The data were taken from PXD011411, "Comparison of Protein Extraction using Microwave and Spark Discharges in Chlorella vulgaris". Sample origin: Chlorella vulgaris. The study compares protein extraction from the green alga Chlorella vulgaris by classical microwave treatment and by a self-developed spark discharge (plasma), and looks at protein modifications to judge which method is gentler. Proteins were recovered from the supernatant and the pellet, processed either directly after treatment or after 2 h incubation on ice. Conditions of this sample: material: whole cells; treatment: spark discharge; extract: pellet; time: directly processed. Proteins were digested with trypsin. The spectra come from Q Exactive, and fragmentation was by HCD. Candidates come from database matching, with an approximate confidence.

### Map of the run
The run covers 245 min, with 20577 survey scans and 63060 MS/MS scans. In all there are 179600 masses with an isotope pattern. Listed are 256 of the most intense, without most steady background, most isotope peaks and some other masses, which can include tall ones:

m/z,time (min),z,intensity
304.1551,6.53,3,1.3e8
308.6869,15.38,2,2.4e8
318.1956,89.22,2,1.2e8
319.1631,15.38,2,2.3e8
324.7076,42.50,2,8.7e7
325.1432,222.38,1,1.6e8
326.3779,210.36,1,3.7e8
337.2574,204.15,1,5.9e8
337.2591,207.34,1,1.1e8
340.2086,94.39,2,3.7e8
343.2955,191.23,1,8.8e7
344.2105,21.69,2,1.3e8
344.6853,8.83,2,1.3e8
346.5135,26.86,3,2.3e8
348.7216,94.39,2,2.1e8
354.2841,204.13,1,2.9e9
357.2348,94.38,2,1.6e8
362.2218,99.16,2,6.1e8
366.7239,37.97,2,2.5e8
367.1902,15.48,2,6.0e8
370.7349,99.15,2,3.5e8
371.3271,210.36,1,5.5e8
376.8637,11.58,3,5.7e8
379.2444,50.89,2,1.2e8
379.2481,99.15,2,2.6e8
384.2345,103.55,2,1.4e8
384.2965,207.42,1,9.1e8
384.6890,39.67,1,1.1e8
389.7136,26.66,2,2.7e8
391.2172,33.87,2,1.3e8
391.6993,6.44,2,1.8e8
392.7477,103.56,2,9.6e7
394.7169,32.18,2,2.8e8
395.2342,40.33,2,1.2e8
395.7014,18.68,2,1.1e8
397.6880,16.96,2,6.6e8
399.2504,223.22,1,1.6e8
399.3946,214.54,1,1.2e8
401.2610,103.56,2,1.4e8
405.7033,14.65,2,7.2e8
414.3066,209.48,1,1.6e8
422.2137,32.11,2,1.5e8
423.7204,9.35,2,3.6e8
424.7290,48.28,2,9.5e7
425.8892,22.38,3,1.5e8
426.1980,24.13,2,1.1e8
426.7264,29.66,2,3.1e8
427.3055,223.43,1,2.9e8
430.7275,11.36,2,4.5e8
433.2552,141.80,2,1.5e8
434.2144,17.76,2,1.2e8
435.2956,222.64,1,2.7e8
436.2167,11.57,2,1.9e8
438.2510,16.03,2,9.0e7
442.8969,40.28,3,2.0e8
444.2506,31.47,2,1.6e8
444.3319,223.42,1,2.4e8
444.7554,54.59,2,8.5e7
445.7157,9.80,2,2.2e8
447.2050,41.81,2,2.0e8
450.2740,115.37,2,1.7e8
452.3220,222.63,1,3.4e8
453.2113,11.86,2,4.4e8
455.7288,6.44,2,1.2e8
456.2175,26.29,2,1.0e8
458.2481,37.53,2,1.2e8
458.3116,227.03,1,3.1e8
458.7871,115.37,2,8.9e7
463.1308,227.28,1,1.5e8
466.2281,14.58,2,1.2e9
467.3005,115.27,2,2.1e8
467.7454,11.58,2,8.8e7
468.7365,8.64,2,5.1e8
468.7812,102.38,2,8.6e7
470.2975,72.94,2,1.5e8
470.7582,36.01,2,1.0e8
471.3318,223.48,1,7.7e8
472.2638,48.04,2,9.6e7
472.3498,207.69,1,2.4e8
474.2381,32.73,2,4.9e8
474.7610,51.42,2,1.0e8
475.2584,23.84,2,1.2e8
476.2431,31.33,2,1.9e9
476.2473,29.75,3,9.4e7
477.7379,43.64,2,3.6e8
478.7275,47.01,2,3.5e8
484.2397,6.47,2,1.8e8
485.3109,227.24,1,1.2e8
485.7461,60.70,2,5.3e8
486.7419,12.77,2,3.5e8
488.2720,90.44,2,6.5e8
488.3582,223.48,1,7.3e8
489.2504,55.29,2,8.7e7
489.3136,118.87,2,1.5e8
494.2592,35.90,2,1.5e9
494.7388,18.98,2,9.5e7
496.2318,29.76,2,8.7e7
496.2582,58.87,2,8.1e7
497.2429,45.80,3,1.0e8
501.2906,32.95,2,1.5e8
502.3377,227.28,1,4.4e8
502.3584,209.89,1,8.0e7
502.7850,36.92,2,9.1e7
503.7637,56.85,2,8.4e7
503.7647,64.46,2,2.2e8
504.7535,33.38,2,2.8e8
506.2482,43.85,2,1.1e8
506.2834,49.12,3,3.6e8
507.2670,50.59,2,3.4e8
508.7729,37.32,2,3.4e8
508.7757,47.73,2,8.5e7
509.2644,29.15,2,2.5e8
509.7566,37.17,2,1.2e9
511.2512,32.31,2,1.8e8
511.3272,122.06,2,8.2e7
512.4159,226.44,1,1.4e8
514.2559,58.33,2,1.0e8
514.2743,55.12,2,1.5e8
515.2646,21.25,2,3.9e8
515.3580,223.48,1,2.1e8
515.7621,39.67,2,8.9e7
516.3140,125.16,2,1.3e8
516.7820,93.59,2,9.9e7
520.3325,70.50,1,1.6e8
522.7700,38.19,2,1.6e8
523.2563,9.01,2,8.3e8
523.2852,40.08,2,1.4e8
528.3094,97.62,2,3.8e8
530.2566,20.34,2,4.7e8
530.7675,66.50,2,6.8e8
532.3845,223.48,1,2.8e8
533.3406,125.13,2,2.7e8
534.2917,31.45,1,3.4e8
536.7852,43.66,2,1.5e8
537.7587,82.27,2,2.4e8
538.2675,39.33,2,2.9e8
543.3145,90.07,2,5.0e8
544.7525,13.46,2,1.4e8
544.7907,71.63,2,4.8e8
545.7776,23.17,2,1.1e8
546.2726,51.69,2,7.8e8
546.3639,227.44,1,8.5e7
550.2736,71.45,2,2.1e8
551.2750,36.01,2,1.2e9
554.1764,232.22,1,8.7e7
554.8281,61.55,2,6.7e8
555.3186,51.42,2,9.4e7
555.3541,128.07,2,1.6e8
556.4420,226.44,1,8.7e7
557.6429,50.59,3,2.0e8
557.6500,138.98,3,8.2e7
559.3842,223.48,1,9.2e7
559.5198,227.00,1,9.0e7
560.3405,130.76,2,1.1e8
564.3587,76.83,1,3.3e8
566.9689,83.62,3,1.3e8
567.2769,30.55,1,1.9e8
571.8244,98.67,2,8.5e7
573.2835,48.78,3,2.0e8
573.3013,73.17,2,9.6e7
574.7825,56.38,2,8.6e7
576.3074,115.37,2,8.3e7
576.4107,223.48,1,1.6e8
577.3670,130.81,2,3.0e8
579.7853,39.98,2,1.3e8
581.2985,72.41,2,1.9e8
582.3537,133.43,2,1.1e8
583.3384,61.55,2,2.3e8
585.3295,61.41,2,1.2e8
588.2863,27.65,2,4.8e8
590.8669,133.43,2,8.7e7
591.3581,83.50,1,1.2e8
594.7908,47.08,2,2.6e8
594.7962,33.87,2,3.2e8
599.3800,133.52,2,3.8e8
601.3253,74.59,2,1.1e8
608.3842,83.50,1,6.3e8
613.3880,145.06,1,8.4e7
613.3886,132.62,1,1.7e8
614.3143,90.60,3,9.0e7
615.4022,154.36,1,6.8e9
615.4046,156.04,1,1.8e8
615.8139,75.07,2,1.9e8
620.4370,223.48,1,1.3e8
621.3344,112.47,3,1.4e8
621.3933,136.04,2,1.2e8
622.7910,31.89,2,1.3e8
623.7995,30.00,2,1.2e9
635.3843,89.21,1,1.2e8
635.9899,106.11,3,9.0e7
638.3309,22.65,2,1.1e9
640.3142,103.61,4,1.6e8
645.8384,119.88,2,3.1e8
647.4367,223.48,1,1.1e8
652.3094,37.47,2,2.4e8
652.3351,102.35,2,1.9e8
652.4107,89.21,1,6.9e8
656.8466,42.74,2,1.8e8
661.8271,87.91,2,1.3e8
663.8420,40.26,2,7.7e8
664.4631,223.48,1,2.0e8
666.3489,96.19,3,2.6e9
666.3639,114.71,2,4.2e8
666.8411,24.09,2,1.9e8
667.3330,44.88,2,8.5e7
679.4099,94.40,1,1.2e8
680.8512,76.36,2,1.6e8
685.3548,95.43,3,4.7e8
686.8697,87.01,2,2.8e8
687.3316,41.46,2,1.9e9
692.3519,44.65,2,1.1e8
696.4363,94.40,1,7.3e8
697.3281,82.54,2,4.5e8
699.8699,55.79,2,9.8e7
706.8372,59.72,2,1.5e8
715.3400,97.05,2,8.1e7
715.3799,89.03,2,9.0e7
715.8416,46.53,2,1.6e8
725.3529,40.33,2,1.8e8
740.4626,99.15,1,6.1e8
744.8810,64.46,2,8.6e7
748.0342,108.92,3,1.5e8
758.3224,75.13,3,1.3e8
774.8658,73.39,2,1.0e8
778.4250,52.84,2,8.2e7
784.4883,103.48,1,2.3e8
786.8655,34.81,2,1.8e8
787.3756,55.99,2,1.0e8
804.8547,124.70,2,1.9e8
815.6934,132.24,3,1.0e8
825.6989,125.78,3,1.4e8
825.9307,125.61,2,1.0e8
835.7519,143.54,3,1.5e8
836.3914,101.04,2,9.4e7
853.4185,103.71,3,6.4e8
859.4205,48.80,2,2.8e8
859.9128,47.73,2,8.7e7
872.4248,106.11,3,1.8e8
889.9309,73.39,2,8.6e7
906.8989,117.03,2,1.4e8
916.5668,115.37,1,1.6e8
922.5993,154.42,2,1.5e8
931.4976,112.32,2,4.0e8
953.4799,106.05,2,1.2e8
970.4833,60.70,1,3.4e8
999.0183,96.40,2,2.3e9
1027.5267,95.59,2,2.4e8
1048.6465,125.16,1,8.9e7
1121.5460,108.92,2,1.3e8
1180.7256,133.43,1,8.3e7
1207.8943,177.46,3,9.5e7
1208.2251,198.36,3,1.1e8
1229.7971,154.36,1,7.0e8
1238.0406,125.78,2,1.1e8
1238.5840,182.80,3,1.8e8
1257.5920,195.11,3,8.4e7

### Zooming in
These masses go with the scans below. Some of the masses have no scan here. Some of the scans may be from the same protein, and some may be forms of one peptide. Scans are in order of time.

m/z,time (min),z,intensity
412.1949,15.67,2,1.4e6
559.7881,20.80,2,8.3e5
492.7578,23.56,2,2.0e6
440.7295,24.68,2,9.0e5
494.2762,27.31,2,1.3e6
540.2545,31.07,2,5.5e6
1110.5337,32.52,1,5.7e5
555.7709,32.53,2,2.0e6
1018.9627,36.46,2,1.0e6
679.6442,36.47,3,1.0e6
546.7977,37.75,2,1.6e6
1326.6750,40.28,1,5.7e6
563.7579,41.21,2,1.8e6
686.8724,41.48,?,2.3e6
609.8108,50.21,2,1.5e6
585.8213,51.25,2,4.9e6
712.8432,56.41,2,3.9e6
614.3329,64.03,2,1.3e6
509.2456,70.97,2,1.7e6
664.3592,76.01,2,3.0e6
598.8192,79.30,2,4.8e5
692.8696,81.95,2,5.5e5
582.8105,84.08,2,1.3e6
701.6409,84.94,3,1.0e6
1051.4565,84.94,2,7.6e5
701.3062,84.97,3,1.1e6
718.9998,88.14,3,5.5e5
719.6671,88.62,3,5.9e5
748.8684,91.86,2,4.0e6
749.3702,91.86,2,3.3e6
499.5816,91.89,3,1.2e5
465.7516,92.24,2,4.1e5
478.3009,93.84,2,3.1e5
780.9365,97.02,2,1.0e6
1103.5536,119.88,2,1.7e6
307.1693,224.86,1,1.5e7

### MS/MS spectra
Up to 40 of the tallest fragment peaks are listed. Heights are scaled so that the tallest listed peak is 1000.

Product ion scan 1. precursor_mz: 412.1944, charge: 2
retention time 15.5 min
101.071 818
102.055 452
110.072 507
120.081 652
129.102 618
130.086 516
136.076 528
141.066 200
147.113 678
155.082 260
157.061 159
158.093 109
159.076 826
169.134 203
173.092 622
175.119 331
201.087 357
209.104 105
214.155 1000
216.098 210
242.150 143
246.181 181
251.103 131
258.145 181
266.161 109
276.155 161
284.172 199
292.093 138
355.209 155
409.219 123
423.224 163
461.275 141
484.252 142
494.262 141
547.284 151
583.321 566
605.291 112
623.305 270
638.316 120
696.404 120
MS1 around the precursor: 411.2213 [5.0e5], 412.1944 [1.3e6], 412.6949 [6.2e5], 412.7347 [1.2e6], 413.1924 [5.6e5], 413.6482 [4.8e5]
Peptide: AEEAFEK
Conf.: fairly high
Source protein: Adenosylhomocysteinase (D9Q98_005036, A0A9D4TNH0)
Fragment ions:
102.055  imm. E
120.081  imm. F
129.102  y(1)-H2O
130.086  y(1)-NH3
147.113  y(1)
173.092  a(2)
201.087  b(2)
258.145  y(2)-H2O
276.155  y(2)
423.224  y(3)
494.262  y(4)
605.291  y(5)-H2O
623.305  y(5)

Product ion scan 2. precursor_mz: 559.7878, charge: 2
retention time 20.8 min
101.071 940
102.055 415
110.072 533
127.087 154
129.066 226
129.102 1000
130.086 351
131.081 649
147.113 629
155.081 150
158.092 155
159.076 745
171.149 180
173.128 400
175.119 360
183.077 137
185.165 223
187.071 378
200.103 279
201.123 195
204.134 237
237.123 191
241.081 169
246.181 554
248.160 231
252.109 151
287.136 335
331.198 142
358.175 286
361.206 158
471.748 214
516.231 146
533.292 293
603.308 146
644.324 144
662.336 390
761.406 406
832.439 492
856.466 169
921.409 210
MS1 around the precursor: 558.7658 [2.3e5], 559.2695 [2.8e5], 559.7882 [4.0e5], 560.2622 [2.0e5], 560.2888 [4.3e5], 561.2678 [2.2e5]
Peptide: SAQAVETADVK
Conf.: high
Source protein: glucose-6-phosphate 1-epimerase (D9Q98_010612, A0A9D4TQR9)
Fragment ions:
101.071  imm. Q
102.055  imm. E
129.102  y(1)-H2O
130.086  y(1)-NH3
131.081  a(2)
147.113  y(1)
159.076  b(2)
187.071  internal AD
200.103  internal AQ
246.181  y(2)
287.136  b(3)
358.175  b(4)
361.206  y(3)
471.748  y(9)-H2O²⁺
533.292  y(5)
644.324  y(6)-H2O
662.336  y(6)
761.406  y(7)
832.439  y(8)

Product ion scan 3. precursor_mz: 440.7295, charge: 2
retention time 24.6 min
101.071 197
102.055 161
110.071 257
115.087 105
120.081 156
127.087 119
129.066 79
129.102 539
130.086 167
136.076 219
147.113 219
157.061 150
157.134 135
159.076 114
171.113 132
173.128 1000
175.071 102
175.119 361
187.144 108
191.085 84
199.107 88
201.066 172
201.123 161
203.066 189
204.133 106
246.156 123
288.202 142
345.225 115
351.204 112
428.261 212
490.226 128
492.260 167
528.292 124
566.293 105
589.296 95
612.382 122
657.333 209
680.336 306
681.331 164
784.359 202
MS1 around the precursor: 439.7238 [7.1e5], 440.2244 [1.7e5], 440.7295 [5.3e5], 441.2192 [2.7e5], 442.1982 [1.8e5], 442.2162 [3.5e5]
Peptide: SLNSQFGK
Conf.: fairly high
Source protein: glucose-6-phosphate 1-epimerase (D9Q98_010612, A0A9D4TQR9)
Fragment ions:
101.071  imm. Q
120.081  imm. F
129.102  y(1)-H2O
130.086  y(1)-NH3
147.113  y(1)
173.128  a(2)
201.123  b(2)
204.133  y(2)
351.204  y(3)
566.293  y(5)
680.336  y(6)

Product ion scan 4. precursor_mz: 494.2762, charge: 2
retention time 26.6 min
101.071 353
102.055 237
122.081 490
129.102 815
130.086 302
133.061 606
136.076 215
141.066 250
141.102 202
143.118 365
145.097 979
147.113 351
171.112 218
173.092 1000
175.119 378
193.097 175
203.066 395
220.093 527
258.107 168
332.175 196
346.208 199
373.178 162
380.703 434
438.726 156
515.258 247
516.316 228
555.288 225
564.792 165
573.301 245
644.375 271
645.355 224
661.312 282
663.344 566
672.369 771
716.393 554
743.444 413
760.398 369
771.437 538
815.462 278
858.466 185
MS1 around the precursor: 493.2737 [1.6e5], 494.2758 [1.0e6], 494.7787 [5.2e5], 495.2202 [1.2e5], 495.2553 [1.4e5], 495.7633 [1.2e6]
Peptide: TAVAEGLAQK
Conf.: high
Source protein: Uncharacterized protein (D9Q98_010421, A0A9D4YYZ8)
Fragment ions:
101.071  imm. Q
102.055  imm. E
129.102  y(1)-H2O
130.086  y(1)-NH3
145.097  a(2)
147.113  y(1)
173.092  b(2)
258.107  internal AEG
346.208  y(3)
516.316  y(5)
645.355  y(6)
716.393  y(7)
815.462  y(8)

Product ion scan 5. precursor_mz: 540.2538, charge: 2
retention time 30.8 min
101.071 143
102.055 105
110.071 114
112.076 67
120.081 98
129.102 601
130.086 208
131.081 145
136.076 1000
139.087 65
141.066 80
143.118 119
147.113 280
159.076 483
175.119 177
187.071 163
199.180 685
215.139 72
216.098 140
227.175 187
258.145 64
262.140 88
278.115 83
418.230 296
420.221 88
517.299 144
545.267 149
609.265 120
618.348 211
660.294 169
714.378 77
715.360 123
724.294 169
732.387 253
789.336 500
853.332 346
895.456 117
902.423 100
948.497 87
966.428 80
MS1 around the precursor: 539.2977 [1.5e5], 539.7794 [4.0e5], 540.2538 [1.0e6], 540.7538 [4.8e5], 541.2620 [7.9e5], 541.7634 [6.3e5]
Peptide: LLEDSM[+15.9949]AER
Conf.: high
Source protein: Uncharacterized protein (D9Q98_010421, A0A9D4YYZ8)
Fragment ions:
102.055  imm. E
175.119  y(1)
199.180  a(2)
227.175  b(2)
545.267  y(5)-CH4SO
609.265  y(5)
660.294  y(6)-CH4SO
724.294  y(6)
789.336  y(7)-CH4SO
853.332  y(7)
902.423  y(8)-CH4SO
966.428  y(8)

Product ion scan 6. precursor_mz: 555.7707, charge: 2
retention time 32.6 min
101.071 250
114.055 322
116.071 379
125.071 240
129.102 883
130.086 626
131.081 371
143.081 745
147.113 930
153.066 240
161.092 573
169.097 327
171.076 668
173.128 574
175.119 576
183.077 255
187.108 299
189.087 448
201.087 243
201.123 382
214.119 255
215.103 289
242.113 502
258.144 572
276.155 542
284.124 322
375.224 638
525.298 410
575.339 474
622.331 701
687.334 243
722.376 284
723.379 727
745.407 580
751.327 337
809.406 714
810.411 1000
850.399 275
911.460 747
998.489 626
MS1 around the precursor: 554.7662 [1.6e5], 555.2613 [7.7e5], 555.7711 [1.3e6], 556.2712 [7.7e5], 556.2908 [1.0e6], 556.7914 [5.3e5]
Peptide: [+42.0106]-ASTSM[+15.9949]TVVEK
Conf.: high
Source protein: Adenosylhomocysteinase (D9Q98_005036, A0A9D4TNH0)
Fragment ions:
114.055  b(1)
129.102  y(1)-H2O
130.086  y(1)-NH3
147.113  y(1)
183.077  b(2)-H2O
201.087  b(2)
258.144  y(2)-H2O
276.155  y(2)
284.124  b(3)-H2O
375.224  y(3)
575.339  y(5)
722.376  y(6)
745.407  y(7)-CH4SO
809.406  y(7)
Probable co-eluting peptide: LSTSTGQYVR (2+, m/z 556.29): y(1) 175.119, b(2) 201.123, y(5) 622.331, y(6) 723.379, y(7) 810.411, y(8) 911.460, y(9) 998.489

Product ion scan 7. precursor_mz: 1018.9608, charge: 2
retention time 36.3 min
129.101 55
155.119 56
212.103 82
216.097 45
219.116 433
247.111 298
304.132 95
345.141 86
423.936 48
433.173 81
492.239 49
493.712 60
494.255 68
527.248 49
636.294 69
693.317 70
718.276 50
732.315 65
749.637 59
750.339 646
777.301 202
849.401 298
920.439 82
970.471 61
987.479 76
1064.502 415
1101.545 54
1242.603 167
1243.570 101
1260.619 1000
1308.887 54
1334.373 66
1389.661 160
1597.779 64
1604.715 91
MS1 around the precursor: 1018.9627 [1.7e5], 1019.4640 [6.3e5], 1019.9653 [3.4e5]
Peptide: M[+15.9949]VGESQEPVGSAVGGGSSGSNK
Conf.: high
Source protein: Uncharacterized protein (D9Q98_010421, A0A9D4YYZ8)
Fragment ions:
129.101  y(1)-H2O
216.097  internal SQ
219.116  a(2)
247.111  b(2)
304.132  b(3)
345.141  internal ESQ
433.173  b(4)
492.239  y(5)
636.294  y(7)
693.317  y(8)
750.339  y(9)
777.301  b(7)
849.401  y(10)
920.439  y(11)
1064.502  y(13)
1242.603  y(15)-H2O
1260.619  y(15)
1389.661  y(16)

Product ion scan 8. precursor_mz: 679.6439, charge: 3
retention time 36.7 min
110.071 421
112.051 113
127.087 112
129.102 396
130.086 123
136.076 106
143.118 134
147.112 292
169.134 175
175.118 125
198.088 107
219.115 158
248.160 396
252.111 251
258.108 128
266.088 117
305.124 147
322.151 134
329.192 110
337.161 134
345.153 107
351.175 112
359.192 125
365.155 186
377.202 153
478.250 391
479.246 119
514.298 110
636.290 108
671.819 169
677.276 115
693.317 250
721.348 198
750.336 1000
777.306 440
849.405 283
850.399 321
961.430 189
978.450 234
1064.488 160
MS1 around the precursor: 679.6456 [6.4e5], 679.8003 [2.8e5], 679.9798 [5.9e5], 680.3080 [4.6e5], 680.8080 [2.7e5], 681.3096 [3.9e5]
The same neutral mass as scan 7, at another charge and at about the same time. Recurring here: scan 7's b(7), y(7), y(8), y(9), y(10) and y(13).
Peptide: M[+15.9949]VGESQEPVGSAVGGGSSGSNK
Conf.: fairly high
Source protein: Uncharacterized protein (D9Q98_010421, A0A9D4YYZ8)
Fragment ions:
129.102  y(1)-H2O
130.086  y(1)-NH3
147.112  y(1)
219.115  a(2)
636.290  y(7)
693.317  y(8)
750.336  y(9)
777.306  b(7)
849.405  y(10)
1064.488  y(13)

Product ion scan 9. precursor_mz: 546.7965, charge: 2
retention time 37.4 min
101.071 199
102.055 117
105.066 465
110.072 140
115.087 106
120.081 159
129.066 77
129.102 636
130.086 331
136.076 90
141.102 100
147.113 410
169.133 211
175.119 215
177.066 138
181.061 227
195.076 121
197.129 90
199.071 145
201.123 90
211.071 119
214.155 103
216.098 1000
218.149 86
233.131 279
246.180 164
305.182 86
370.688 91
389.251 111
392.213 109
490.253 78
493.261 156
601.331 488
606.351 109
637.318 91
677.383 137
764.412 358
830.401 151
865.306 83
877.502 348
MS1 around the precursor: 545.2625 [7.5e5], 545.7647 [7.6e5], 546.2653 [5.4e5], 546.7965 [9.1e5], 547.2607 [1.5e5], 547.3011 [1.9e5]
Peptide: SQISAITSSAK
Conf.: high
Source protein: Uncharacterized protein (D9Q98_010421, A0A9D4YYZ8)
Fragment ions:
101.071  imm. Q
129.102  y(1)-H2O
130.086  y(1)-NH3
147.113  y(1)
199.071  b(2)-NH3
201.123  y(2)-NH3
216.098  b(2)
218.149  y(2)
305.182  y(3)
392.213  y(4)
493.261  y(5)
606.351  y(6)
677.383  y(7)
764.412  y(8)
877.502  y(9)

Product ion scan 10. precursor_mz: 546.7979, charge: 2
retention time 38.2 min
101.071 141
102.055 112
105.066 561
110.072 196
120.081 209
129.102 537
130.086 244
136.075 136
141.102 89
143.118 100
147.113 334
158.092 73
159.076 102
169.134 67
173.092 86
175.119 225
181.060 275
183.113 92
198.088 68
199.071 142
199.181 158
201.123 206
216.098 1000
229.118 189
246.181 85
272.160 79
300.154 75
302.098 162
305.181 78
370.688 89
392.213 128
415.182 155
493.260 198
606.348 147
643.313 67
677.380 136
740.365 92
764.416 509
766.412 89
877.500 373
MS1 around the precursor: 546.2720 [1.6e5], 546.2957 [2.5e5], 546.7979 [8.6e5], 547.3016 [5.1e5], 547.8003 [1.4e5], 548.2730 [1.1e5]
The same precursor as scan 9. The peaks in common include that scan's y(1), y(3), y(4), y(5), y(6), y(7), y(8) and y(9).
Peptide: SQISAITSSAK
Conf.: high
Source protein: Uncharacterized protein (D9Q98_010421, A0A9D4YYZ8)
Fragment ions:
101.071  imm. Q
129.102  y(1)-H2O
130.086  y(1)-NH3
147.113  y(1)
159.076  internal SA
198.088  b(2)-H2O
199.071  b(2)-NH3
201.123  y(2)-NH3
216.098  b(2)
272.160  internal ISA
305.181  y(3)
392.213  y(4)
493.260  y(5)
606.348  y(6)
677.380  y(7)
764.416  y(8)
877.500  y(9)

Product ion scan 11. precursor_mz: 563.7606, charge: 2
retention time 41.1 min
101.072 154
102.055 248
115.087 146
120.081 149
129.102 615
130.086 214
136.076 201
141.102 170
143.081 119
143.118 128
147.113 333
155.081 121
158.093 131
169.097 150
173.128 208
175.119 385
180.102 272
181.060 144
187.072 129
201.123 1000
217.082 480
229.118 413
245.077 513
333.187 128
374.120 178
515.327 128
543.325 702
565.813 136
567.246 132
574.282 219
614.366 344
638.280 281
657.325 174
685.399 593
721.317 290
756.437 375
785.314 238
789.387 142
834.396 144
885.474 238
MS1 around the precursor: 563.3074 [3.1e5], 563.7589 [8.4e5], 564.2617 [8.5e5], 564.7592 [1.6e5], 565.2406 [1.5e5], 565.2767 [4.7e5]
Peptide: DIIM[+15.9949]ASDM[+15.9949]AK
Conf.: high
Source protein: Adenosylhomocysteinase (D9Q98_005036, A0A9D4TNH0)
Fragment ions:
129.102  y(1)-H2O
130.086  y(1)-NH3
147.113  y(1)
201.123  a(2)
229.118  b(2)
567.246  y(5)
574.282  y(6)-CH4SO
638.280  y(6)
721.317  y(7)-CH4SO
785.314  y(7)
834.396  y(8)-CH4SO

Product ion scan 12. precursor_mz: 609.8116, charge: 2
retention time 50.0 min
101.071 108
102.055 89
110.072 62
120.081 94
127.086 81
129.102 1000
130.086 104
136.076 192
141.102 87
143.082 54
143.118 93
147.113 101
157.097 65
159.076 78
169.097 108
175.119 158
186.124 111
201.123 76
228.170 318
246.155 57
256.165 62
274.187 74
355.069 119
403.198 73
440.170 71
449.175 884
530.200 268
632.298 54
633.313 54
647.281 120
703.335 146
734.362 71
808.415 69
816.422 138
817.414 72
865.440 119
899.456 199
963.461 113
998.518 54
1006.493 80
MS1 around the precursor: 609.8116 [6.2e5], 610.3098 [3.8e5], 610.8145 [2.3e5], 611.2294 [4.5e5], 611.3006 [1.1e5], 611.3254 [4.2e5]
Peptide: [+57.0215]-VVM[+15.9949]LAQEEAR
Conf.: fairly high
Source protein: Uncharacterized protein (D9Q98_010421, A0A9D4YYZ8)
Fragment ions:
101.071  imm. Q
102.055  imm. E
129.102  a(1)
157.097  b(1)
175.119  y(1)
228.170  a(2)
246.155  y(2)
256.165  b(2)
403.198  b(3)
632.298  y(5)
703.335  y(6)
816.422  y(7)
899.456  y(8)-CH4SO
963.461  y(8)

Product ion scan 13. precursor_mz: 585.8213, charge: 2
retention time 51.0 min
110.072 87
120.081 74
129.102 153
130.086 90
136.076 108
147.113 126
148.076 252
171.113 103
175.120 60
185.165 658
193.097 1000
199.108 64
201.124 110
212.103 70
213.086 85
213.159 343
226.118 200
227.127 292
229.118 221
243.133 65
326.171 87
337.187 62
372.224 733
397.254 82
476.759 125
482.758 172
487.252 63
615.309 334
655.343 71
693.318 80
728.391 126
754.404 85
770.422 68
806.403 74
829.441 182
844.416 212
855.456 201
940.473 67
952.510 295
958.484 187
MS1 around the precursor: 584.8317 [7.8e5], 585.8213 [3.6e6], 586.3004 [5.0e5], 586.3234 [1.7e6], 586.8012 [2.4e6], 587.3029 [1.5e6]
Peptide: VLETLGADPQK
Conf.: high
Source protein: Uncharacterized protein (D9Q98_010421, A0A9D4YYZ8)
Fragment ions:
129.102  y(1)-H2O
130.086  y(1)-NH3
147.113  y(1)
185.165  a(2)
213.159  b(2)
372.224  y(3)
487.252  y(4)
615.309  y(6)
728.391  y(7)
829.441  y(8)
940.473  y(9)-H2O
958.484  y(9)

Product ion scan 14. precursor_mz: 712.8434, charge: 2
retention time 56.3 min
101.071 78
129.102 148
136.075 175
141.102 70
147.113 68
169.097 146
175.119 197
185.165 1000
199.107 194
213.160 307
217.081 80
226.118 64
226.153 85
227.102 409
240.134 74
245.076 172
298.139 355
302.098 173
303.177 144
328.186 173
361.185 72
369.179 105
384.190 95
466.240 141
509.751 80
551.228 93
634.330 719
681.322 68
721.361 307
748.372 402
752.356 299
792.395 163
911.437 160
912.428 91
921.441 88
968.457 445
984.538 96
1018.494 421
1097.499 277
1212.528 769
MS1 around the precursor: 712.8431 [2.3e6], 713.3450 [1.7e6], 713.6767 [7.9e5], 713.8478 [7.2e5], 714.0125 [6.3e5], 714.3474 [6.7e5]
Peptide: LVDEGYNPAYGAR
Conf.: high
Source protein: Uncharacterized protein (D9Q98_010421, A0A9D4YYZ8)
Fragment ions:
136.075  imm. Y
141.102  internal PA-CO
169.097  internal PA
175.119  y(1)
185.165  a(2)
213.160  b(2)
217.081  internal DE-CO
245.076  internal DE
302.098  internal DEG
303.177  y(3)
328.186  b(3)
466.240  y(4)
634.330  y(6)
748.372  y(7)
911.437  y(8)
968.457  y(9)
1097.499  y(10)
1212.528  y(11)

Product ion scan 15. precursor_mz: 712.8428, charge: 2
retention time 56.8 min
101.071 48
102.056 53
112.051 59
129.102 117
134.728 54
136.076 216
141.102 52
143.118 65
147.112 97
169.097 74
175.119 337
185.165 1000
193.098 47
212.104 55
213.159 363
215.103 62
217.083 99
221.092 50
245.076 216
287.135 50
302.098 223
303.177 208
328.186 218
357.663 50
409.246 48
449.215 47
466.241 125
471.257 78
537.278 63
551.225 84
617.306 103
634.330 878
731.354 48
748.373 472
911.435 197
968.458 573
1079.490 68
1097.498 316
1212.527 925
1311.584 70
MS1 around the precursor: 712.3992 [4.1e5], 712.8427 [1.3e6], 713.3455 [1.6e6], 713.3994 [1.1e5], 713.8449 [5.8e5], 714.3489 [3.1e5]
The same precursor as scan 14. Recurring here: scan 14's y(3), y(4), y(6), y(7), y(8), y(9), y(10) and y(11).
Peptide: LVDEGYNPAYGAR
Conf.: high
Source protein: Uncharacterized protein (D9Q98_010421, A0A9D4YYZ8)
Fragment ions:
102.056  imm. E
136.076  imm. Y
141.102  internal PA-CO
169.097  internal PA
175.119  y(1)
185.165  a(2)
193.098  internal GY-CO
212.104  internal NP
213.159  b(2)
215.103  internal VD
217.083  internal DE-CO
221.092  internal GY
245.076  internal DE
302.098  internal DEG
303.177  y(3)
328.186  b(3)
449.215  y(4)-NH3
466.241  y(4)
537.278  y(5)
617.306  y(6)-NH3
634.330  y(6)
748.373  y(7)
911.435  y(8)
968.458  y(9)
1079.490  y(10)-H2O
1097.498  y(10)
1212.527  y(11)
1311.584  y(12)

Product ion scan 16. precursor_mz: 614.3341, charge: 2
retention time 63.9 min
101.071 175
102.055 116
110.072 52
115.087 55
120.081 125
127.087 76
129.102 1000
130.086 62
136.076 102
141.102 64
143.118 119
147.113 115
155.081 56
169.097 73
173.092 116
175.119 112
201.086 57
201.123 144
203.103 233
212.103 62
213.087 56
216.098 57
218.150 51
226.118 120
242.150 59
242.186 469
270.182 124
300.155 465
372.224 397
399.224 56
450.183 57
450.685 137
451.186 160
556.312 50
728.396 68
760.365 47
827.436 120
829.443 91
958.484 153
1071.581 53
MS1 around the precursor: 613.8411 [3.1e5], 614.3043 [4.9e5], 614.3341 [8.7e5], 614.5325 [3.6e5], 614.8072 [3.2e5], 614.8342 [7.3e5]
Relative to scan 13, the neutral mass is about 57.03 Da heavier. The peaks in common include that scan's y(1), y(3), y(7), y(8) and y(9). Moved by the same mass: that scan's b(2) to 270.182.
Peptide: [+57.0215]-VLETLGADPQK
Conf.: medium
Source protein: Uncharacterized protein (D9Q98_010421, A0A9D4YYZ8), if the peptide is right
Fragment ions:
101.071  imm. Q
102.055  imm. E
129.102  a(1)
130.086  y(1)-NH3
147.113  y(1)
213.087  internal DP
226.118  internal PQ
242.150  internal LGA
242.186  a(2)
270.182  b(2)
372.224  y(3)
399.224  b(3)
728.396  y(7)
829.443  y(8)
958.484  y(9)

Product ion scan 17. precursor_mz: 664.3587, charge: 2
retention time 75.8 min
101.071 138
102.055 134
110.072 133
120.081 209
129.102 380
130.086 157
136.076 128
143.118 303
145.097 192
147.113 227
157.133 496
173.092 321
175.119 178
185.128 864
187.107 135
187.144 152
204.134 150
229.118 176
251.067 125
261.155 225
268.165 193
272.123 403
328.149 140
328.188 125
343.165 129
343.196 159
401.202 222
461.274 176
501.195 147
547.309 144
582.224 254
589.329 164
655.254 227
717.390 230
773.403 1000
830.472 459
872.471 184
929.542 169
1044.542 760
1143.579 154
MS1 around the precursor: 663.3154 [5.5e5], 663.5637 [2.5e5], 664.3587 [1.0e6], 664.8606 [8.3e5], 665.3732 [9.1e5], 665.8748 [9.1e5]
Peptide: IAVGDVPETIEGK
Conf.: high
Source protein: Uncharacterized protein (D9Q98_010421, A0A9D4YYZ8)
Fragment ions:
102.055  imm. E
129.102  y(1)-H2O
130.086  y(1)-NH3
147.113  y(1)
157.133  a(2)
185.128  b(2)
187.107  y(2)-NH3
204.134  y(2)
272.123  internal VGD
328.149  internal PET
401.202  internal TIEG
547.309  y(5)
773.403  y(7)
872.471  y(8)
1143.579  y(11)

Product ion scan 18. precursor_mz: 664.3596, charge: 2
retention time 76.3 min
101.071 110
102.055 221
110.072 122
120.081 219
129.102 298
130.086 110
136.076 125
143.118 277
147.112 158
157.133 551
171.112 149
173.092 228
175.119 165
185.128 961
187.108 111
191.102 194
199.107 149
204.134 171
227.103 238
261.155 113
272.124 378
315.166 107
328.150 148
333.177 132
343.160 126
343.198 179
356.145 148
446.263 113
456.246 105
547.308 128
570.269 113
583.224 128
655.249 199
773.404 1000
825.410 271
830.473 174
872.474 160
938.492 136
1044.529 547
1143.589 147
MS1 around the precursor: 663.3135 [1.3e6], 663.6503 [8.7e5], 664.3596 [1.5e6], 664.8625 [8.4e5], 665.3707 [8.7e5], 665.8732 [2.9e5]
Same precursor as scan 17. The peaks in common include scan 17's b(2), y(1), y(2), y(5), y(7), y(8) and y(11).
Peptide: IAVGDVPETIEGK
Conf.: high
Source protein: Uncharacterized protein (D9Q98_010421, A0A9D4YYZ8)
Fragment ions:
102.055  imm. E
129.102  y(1)-H2O
130.086  y(1)-NH3
143.118  internal AV-CO
147.112  y(1)
157.133  a(2)
171.112  internal AV
185.128  b(2)
187.108  y(2)-NH3
199.107  internal PE-CO
204.134  y(2)
227.103  internal PE
272.124  internal VGD
315.166  y(3)-H2O
328.150  internal PET
333.177  y(3)
343.160  internal AVGD
446.263  y(4)
456.246  b(5)
547.308  y(5)
773.404  y(7)
872.474  y(8)
1044.529  y(10)
1143.589  y(11)

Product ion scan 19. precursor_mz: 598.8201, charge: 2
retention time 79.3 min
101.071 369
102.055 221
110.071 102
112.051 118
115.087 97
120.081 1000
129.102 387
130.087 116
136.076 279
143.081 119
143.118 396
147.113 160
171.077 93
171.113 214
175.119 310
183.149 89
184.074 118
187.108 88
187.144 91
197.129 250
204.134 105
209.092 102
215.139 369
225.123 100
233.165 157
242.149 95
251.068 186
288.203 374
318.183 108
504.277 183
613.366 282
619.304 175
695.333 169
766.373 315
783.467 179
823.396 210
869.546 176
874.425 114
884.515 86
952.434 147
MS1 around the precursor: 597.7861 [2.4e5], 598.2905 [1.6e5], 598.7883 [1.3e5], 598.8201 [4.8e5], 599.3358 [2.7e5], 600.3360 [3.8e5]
Peptide: VAFIAGYGDVGK
Conf.: high
Source protein: Adenosylhomocysteinase (D9Q98_005036, A0A9D4TNH0)
Fragment ions:
120.081  imm. F
129.102  y(1)-H2O
130.087  y(1)-NH3
136.076  imm. Y
143.118  a(2)
147.113  y(1)
171.113  b(2)
187.108  y(2)-NH3
204.134  y(2)
242.149  internal IAG
318.183  b(3)
695.333  y(7)
766.373  y(8)
Probable co-eluting peptide: ELEGFDSELR (2+, m/z 597.79): y(1) 175.119, y(2) 288.203, y(4) 504.277, y(5) 619.304, y(7) 823.396, y(8) 952.434

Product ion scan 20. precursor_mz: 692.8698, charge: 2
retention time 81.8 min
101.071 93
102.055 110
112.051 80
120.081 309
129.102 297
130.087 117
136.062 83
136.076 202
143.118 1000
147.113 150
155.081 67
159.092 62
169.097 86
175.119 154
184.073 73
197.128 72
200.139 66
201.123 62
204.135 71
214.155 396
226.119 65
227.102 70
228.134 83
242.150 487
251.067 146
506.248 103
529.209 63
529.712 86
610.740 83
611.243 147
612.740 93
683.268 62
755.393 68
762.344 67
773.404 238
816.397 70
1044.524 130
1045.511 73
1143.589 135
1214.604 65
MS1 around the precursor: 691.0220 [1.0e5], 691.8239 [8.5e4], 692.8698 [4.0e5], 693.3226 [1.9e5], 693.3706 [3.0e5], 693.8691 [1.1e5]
Against scan 18, the neutral mass is about 57.02 Da heavier. Shared peaks include scan 18's y(1), y(2), y(7), y(10) and y(11). Shifted by that mass: that scan's b(2) to 242.150.
Peptide: [+57.0215]-IAVGDVPETIEGK
Conf.: medium
Source protein: Uncharacterized protein (D9Q98_010421, A0A9D4YYZ8), if the peptide is right
Fragment ions:
102.055  imm. E
129.102  y(1)-H2O
130.087  y(1)-NH3
143.118  a(1)
147.113  y(1)
197.128  internal VP
204.135  y(2)
214.155  a(2)
227.102  internal PE
228.134  internal AVG
242.150  b(2)
755.393  y(7)-H2O
773.404  y(7)
1044.524  y(10)
1143.589  y(11)

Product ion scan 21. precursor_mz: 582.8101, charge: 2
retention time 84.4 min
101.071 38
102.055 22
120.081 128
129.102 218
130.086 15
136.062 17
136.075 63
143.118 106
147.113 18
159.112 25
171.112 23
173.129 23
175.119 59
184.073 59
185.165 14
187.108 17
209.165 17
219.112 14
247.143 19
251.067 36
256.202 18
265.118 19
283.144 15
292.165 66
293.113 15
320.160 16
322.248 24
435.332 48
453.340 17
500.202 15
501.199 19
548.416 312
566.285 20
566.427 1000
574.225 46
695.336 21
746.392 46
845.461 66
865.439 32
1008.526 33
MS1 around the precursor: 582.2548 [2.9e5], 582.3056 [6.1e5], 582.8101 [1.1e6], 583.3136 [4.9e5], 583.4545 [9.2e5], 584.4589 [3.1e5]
Peptide: GLQGLEYLDR via the M+1 peak
Conf.: medium
Source protein: glucose-6-phosphate 1-epimerase (D9Q98_010612, A0A9D4TQR9), if the peptide is right
Fragment ions:
101.071  imm. Q
102.055  imm. E
136.075  imm. Y
143.118  a(2)
171.112  b(2)
175.119  y(1)
695.336  y(5)
865.439  y(7)

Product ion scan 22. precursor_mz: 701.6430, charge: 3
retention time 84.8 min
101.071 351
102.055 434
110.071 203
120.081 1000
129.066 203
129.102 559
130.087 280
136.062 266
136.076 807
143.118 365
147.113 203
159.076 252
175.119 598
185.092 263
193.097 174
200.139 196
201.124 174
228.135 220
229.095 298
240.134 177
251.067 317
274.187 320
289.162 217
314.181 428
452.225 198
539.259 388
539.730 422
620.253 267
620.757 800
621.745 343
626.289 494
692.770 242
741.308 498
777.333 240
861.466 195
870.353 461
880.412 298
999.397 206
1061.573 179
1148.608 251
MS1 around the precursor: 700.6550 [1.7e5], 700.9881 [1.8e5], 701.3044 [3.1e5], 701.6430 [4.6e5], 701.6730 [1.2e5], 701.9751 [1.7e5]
Peptide: GGGGIGFQLDNSEEDSSYNR via the M+1 peak
Conf.: fairly high
Source protein: Uncharacterized protein (D9Q98_010421, A0A9D4YYZ8)
Fragment ions:
101.071  imm. Q
102.055  imm. E
120.081  imm. F
136.076  imm. Y
175.119  y(1)
228.135  internal GGI
229.095  b(4)
289.162  y(2)
452.225  y(3)
539.259  y(4)
626.289  y(5)
741.308  y(6)
870.353  y(7)
999.397  y(8)

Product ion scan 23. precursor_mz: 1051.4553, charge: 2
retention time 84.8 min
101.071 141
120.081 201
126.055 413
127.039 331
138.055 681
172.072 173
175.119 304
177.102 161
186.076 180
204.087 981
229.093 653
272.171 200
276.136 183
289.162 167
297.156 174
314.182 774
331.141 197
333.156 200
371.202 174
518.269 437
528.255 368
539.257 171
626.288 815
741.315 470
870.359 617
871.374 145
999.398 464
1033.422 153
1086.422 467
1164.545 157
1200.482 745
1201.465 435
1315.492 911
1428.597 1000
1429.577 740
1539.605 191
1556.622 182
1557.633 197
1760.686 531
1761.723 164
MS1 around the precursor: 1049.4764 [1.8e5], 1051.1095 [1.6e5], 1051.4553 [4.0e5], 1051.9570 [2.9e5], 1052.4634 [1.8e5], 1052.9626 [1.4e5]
Peptide: GGGGIGFQLDNSEEDSSYNR
Conf.: high
Source protein: Uncharacterized protein (D9Q98_010421, A0A9D4YYZ8)
Fragment ions:
101.071  imm. Q
120.081  imm. F
172.072  b(3)
175.119  y(1)
229.093  b(4)
276.136  internal FQ
289.162  y(2)
333.156  internal GFQ
528.255  b(7)-H2O
539.257  y(4)
626.288  y(5)
741.315  y(6)
870.359  y(7)
999.398  y(8)
1086.422  y(9)
1200.482  y(10)
1315.492  y(11)
1428.597  y(12)
1539.605  y(13)-NH3

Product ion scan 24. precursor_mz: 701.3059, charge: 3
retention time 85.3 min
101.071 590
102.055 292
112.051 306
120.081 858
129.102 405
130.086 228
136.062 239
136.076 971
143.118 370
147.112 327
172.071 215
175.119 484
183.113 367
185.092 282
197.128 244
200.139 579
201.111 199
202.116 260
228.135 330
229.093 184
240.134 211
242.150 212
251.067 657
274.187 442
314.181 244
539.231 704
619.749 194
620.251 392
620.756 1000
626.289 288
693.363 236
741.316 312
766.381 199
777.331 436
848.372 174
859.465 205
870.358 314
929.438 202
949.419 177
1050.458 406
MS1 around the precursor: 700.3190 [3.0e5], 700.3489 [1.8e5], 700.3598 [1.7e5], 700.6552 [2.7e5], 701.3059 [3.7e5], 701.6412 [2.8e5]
The same neutral mass as scan 23, in a different charge state. Recurring here: scan 23's b(3), b(4), y(1), y(5), y(6) and y(7).
Peptide: GGGGIGFQLDNSEEDSSYNR
Conf.: fairly high
Source protein: Uncharacterized protein (D9Q98_010421, A0A9D4YYZ8)
Fragment ions:
101.071  imm. Q
102.055  imm. E
120.081  imm. F
136.076  imm. Y
172.071  b(3)
175.119  y(1)
228.135  internal GGI
229.093  b(4)
626.289  y(5)
741.316  y(6)
870.358  y(7)

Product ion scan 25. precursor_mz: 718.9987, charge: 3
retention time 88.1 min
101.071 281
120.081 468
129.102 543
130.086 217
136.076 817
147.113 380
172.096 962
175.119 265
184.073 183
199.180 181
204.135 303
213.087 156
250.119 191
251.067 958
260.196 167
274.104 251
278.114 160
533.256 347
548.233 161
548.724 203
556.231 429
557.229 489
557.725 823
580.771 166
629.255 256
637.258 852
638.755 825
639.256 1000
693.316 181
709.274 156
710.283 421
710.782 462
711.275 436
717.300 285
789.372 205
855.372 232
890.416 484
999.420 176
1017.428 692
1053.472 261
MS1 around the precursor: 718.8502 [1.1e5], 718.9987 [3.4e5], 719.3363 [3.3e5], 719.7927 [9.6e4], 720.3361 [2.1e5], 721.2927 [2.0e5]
Peptide: M[+15.9949]PTLEEYGTNLTQQAEEGK
Conf.: fairly high
Source protein: Uncharacterized protein (D9Q98_010421, A0A9D4YYZ8)
Fragment ions:
101.071  imm. Q
129.102  y(1)-H2O
130.086  y(1)-NH3
136.076  imm. Y
147.113  y(1)
204.135  y(2)
533.256  y(5)
717.300  b(6)
789.372  y(7)
890.416  y(8)

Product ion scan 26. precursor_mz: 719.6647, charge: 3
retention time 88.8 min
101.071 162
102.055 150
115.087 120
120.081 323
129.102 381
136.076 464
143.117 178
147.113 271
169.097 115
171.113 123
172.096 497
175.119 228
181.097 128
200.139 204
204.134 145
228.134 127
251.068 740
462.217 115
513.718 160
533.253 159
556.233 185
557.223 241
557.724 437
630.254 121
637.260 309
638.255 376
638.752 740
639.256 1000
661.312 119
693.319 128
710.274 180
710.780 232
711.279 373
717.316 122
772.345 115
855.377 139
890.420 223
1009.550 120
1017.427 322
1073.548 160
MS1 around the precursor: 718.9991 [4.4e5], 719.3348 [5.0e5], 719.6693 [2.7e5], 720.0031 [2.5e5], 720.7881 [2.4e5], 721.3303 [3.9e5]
Peptide: M[+15.9949]PTLEEYGTN[+0.9840]LTQQAEEGK via the M+1 peak
Conf.: low
Alternatives: M[+15.9949]PTLEEYGTNLTQQAEEGK via the M+2 peak - very low
Source protein: Uncharacterized protein (D9Q98_010421, A0A9D4YYZ8)
Fragment ions (first sequence):
101.071  imm. Q
102.055  imm. E
129.102  y(1)-H2O
136.076  imm. Y
147.113  y(1)
181.097  b(2)-CH4SO
204.134  y(2)
462.217  y(4)
533.253  y(5)
661.312  y(6)
717.316  b(6)
772.345  y(7)-NH3
890.420  y(8)

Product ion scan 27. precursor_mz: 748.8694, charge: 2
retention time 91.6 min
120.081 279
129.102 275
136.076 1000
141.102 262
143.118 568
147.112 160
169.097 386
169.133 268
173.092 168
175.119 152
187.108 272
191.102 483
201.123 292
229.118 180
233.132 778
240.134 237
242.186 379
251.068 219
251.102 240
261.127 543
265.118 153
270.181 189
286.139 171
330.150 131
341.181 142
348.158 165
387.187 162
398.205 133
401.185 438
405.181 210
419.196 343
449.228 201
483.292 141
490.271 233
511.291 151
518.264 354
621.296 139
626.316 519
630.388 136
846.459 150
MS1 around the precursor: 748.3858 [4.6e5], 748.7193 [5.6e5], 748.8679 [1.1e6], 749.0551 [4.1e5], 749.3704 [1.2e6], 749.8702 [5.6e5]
Peptide: M[+15.9949]ISAVPAATGIDYTA
Conf.: fairly high
Source protein: Uncharacterized protein (D9Q98_010421, A0A9D4YYZ8)
Fragment ions:
136.076  imm. Y
173.092  y(2)-H2O
191.102  y(2)
233.132  a(2)
240.134  internal PAA
261.127  b(2)
286.139  internal GID
330.150  b(3)-H2O
341.181  internal PAAT
348.158  b(3)
387.187  internal TGID
398.205  internal PAATG
401.185  b(4)-H2O
419.196  b(4)
490.271  a(5)
511.291  internal PAATGI
518.264  b(5)

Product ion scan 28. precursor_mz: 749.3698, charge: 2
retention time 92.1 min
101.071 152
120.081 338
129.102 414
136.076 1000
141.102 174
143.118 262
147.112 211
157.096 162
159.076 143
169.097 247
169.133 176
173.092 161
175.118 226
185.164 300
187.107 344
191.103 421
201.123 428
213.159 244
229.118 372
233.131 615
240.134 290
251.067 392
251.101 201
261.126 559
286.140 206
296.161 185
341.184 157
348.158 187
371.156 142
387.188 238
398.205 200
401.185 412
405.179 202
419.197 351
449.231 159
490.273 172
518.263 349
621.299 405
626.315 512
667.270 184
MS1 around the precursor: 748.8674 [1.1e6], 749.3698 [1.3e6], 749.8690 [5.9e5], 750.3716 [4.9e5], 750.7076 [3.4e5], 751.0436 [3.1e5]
Peptide: M[+15.9949]ISAVPAATGIDYTA via the M+1 peak
Conf.: medium
Source protein: Uncharacterized protein (D9Q98_010421, A0A9D4YYZ8), if the peptide is right
Fragment ions:
136.076  imm. Y
173.092  y(2)-H2O
191.103  y(2)
233.131  a(2)
240.134  internal PAA
261.126  b(2)
286.140  internal GID
341.184  internal PAAT
348.158  b(3)
387.188  internal TGID
398.205  internal PAATG
401.185  b(4)-H2O
419.197  b(4)
518.263  b(5)

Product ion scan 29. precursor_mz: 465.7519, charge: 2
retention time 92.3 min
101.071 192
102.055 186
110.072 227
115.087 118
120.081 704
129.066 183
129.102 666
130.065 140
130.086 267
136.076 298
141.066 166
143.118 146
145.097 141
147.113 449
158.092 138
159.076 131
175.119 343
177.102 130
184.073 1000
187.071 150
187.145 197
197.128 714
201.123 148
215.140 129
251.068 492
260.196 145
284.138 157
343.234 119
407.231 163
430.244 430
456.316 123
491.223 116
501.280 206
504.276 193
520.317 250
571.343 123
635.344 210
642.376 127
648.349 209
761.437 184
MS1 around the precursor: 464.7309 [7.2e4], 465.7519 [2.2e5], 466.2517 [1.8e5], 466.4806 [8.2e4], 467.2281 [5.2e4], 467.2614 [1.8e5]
Peptide: [-17.0265]-QIADIM[+15.9949]LK
Conf.: high
Source protein: Uncharacterized protein (D9Q98_010421, A0A9D4YYZ8)
Fragment ions:
101.071  imm. Q
129.102  y(1)-H2O
130.086  y(1)-NH3
147.113  y(1)
197.128  a(2)
260.196  y(2)
343.234  y(3)-CH4SO
407.231  y(3)
456.316  y(4)-CH4SO
520.317  y(4)
571.343  y(5)-CH4SO
635.344  y(5)

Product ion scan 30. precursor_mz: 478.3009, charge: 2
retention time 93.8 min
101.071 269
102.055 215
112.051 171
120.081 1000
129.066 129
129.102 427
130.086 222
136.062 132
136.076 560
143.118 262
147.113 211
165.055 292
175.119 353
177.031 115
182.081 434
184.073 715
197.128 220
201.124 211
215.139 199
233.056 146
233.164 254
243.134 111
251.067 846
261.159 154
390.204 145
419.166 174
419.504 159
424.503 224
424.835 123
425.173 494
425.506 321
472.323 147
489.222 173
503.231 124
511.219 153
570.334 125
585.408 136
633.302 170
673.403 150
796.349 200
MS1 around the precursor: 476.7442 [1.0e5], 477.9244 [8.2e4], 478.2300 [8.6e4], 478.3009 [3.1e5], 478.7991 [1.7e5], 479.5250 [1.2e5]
Peptide: EIQLLALR
Conf.: medium
Source protein: Uncharacterized protein (D9Q98_007449, A0A9D4TL67), if the peptide is right
Fragment ions:
101.071  imm. Q
102.055  a(1)
175.119  y(1)
215.139  a(2)
243.134  b(2)
472.323  y(4)
585.408  y(5)

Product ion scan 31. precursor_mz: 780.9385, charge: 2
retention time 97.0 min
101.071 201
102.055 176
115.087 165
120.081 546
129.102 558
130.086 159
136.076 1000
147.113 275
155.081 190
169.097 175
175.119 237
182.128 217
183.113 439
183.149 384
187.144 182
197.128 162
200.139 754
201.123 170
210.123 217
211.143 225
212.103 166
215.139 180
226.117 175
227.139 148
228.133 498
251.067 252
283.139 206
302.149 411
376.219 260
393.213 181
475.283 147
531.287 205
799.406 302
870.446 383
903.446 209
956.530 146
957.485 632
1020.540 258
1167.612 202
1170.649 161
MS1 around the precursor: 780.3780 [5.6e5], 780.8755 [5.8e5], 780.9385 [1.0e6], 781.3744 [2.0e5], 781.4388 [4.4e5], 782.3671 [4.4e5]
Peptide: QVVTLDM[+15.9949]GLLVAGTK
Conf.: fairly high
Source protein: Uncharacterized protein (D9Q98_010421, A0A9D4YYZ8)
Fragment ions:
101.071  a(1)
129.102  y(1)-H2O
130.086  y(1)-NH3
147.113  y(1)
200.139  a(2)
210.123  b(2)-H2O
228.133  b(2)
376.219  y(4)
475.283  y(5)
1020.540  y(10)

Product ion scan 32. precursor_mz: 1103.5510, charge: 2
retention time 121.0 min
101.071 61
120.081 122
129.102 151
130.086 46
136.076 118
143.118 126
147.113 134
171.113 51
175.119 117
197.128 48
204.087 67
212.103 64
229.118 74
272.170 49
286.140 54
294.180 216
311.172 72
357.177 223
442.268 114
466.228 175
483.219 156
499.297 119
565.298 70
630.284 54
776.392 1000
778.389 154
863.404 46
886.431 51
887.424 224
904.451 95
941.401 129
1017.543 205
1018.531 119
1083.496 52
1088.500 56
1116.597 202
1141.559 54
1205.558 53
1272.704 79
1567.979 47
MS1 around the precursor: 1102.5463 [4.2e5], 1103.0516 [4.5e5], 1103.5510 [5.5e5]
Peptide: unassigned
Seems to contain ions of: AGLDLEGM[+15.9949]EGVVLQPNVGDFK (2+, m/z 1102.55): y(1) 147.113, y(2) 294.180, b(4) 357.177, y(4) 466.228, y(5) 565.298, y(7) 776.392, y(8) 904.451, y(9) 1017.543, b(11) 1088.500, y(10) 1116.597

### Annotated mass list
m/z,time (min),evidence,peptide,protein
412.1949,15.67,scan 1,AEEAFEK,Adenosylhomocysteinase (A0A9D4TNH0)
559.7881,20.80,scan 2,SAQAVETADVK,glucose-6-phosphate 1-epimerase (A0A9D4TQR9)
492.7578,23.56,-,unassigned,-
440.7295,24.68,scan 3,SLNSQFGK,glucose-6-phosphate 1-epimerase (A0A9D4TQR9)
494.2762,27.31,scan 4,TAVAEGLAQK,Uncharacterized protein (A0A9D4YYZ8)
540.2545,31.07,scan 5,LLEDSM[+15.9949]AER,Uncharacterized protein (A0A9D4YYZ8)
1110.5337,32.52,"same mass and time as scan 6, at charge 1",[+42.0106]-ASTSM[+15.9949]TVVEK,Adenosylhomocysteinase (A0A9D4TNH0)
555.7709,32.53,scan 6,[+42.0106]-ASTSM[+15.9949]TVVEK,Adenosylhomocysteinase (A0A9D4TNH0)
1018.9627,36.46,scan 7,M[+15.9949]VGESQEPVGSAVGGGSSGSNK,Uncharacterized protein (A0A9D4YYZ8)
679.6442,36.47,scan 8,M[+15.9949]VGESQEPVGSAVGGGSSGSNK,Uncharacterized protein (A0A9D4YYZ8)
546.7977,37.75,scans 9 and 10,SQISAITSSAK,Uncharacterized protein (A0A9D4YYZ8)
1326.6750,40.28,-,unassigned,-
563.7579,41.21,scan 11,DIIM[+15.9949]ASDM[+15.9949]AK,Adenosylhomocysteinase (A0A9D4TNH0)
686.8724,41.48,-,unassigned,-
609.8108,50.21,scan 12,[+57.0215]-VVM[+15.9949]LAQEEAR,Uncharacterized protein (A0A9D4YYZ8)
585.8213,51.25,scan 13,VLETLGADPQK,Uncharacterized protein (A0A9D4YYZ8)
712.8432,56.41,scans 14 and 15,LVDEGYNPAYGAR,Uncharacterized protein (A0A9D4YYZ8)
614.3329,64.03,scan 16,[+57.0215]-VLETLGADPQK (uncertain),"Uncharacterized protein (A0A9D4YYZ8), if the peptide is right"
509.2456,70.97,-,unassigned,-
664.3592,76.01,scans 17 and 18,IAVGDVPETIEGK,Uncharacterized protein (A0A9D4YYZ8)
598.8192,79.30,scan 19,VAFIAGYGDVGK,Adenosylhomocysteinase (A0A9D4TNH0)
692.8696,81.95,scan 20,[+57.0215]-IAVGDVPETIEGK (uncertain),"Uncharacterized protein (A0A9D4YYZ8), if the peptide is right"
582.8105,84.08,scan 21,GLQGLEYLDR via the M+1 peak (uncertain),"glucose-6-phosphate 1-epimerase (A0A9D4TQR9), if the peptide is right"
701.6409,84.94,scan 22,GGGGIGFQLDNSEEDSSYNR via the M+1 peak,Uncharacterized protein (A0A9D4YYZ8)
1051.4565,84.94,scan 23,GGGGIGFQLDNSEEDSSYNR,Uncharacterized protein (A0A9D4YYZ8)
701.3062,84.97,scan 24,GGGGIGFQLDNSEEDSSYNR,Uncharacterized protein (A0A9D4YYZ8)
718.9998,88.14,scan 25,M[+15.9949]PTLEEYGTNLTQQAEEGK,Uncharacterized protein (A0A9D4YYZ8)
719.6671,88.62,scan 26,M[+15.9949]PTLEEYGTN[+0.9840]LTQQAEEGK via the M+1 peak (uncertain),Uncharacterized protein (A0A9D4YYZ8)
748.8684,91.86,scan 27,M[+15.9949]ISAVPAATGIDYTA,Uncharacterized protein (A0A9D4YYZ8)
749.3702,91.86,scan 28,M[+15.9949]ISAVPAATGIDYTA via the M+1 peak (uncertain),"Uncharacterized protein (A0A9D4YYZ8), if the peptide is right"
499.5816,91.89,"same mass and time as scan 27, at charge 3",M[+15.9949]ISAVPAATGIDYTA,Uncharacterized protein (A0A9D4YYZ8)
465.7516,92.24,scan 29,[-17.0265]-QIADIM[+15.9949]LK,Uncharacterized protein (A0A9D4YYZ8)
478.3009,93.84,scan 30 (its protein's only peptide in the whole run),EIQLLALR (uncertain),"Uncharacterized protein (A0A9D4TL67), if the peptide is right (rests on one peptide)"
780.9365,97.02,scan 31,QVVTLDM[+15.9949]GLLVAGTK,Uncharacterized protein (A0A9D4YYZ8)
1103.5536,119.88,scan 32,unassigned,-
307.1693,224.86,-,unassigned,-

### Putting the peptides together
- Scans 1, 6, 11 and 19: 4 peptides of Adenosylhomocysteinase (D9Q98_005036, A0A9D4TNH0). These scans cover residues 2-11, 157-163, 268-279 and 333-342 of its 488 residues.
- Scans 2 and 3: 2 peptides of glucose-6-phosphate 1-epimerase (D9Q98_010612, A0A9D4TQR9). These scans cover residues 43-61 of its 355 residues. Scan 21 may belong here too.
- Scans 4, 5, 7, 8, 9, 10, 12, 13, 14, 15, 17, 18, 22, 23, 24, 25, 26, 27, 29 and 31: 13 peptides of Uncharacterized protein (D9Q98_010421, A0A9D4YYZ8). These scans cover residues 88-97, 199-209, 217-257, 294-331, 530-540, 754-773, 810-817, 840-852, 861-869 and 900-914 of its 914 residues. Scans 16, 20 and 28 may belong here too.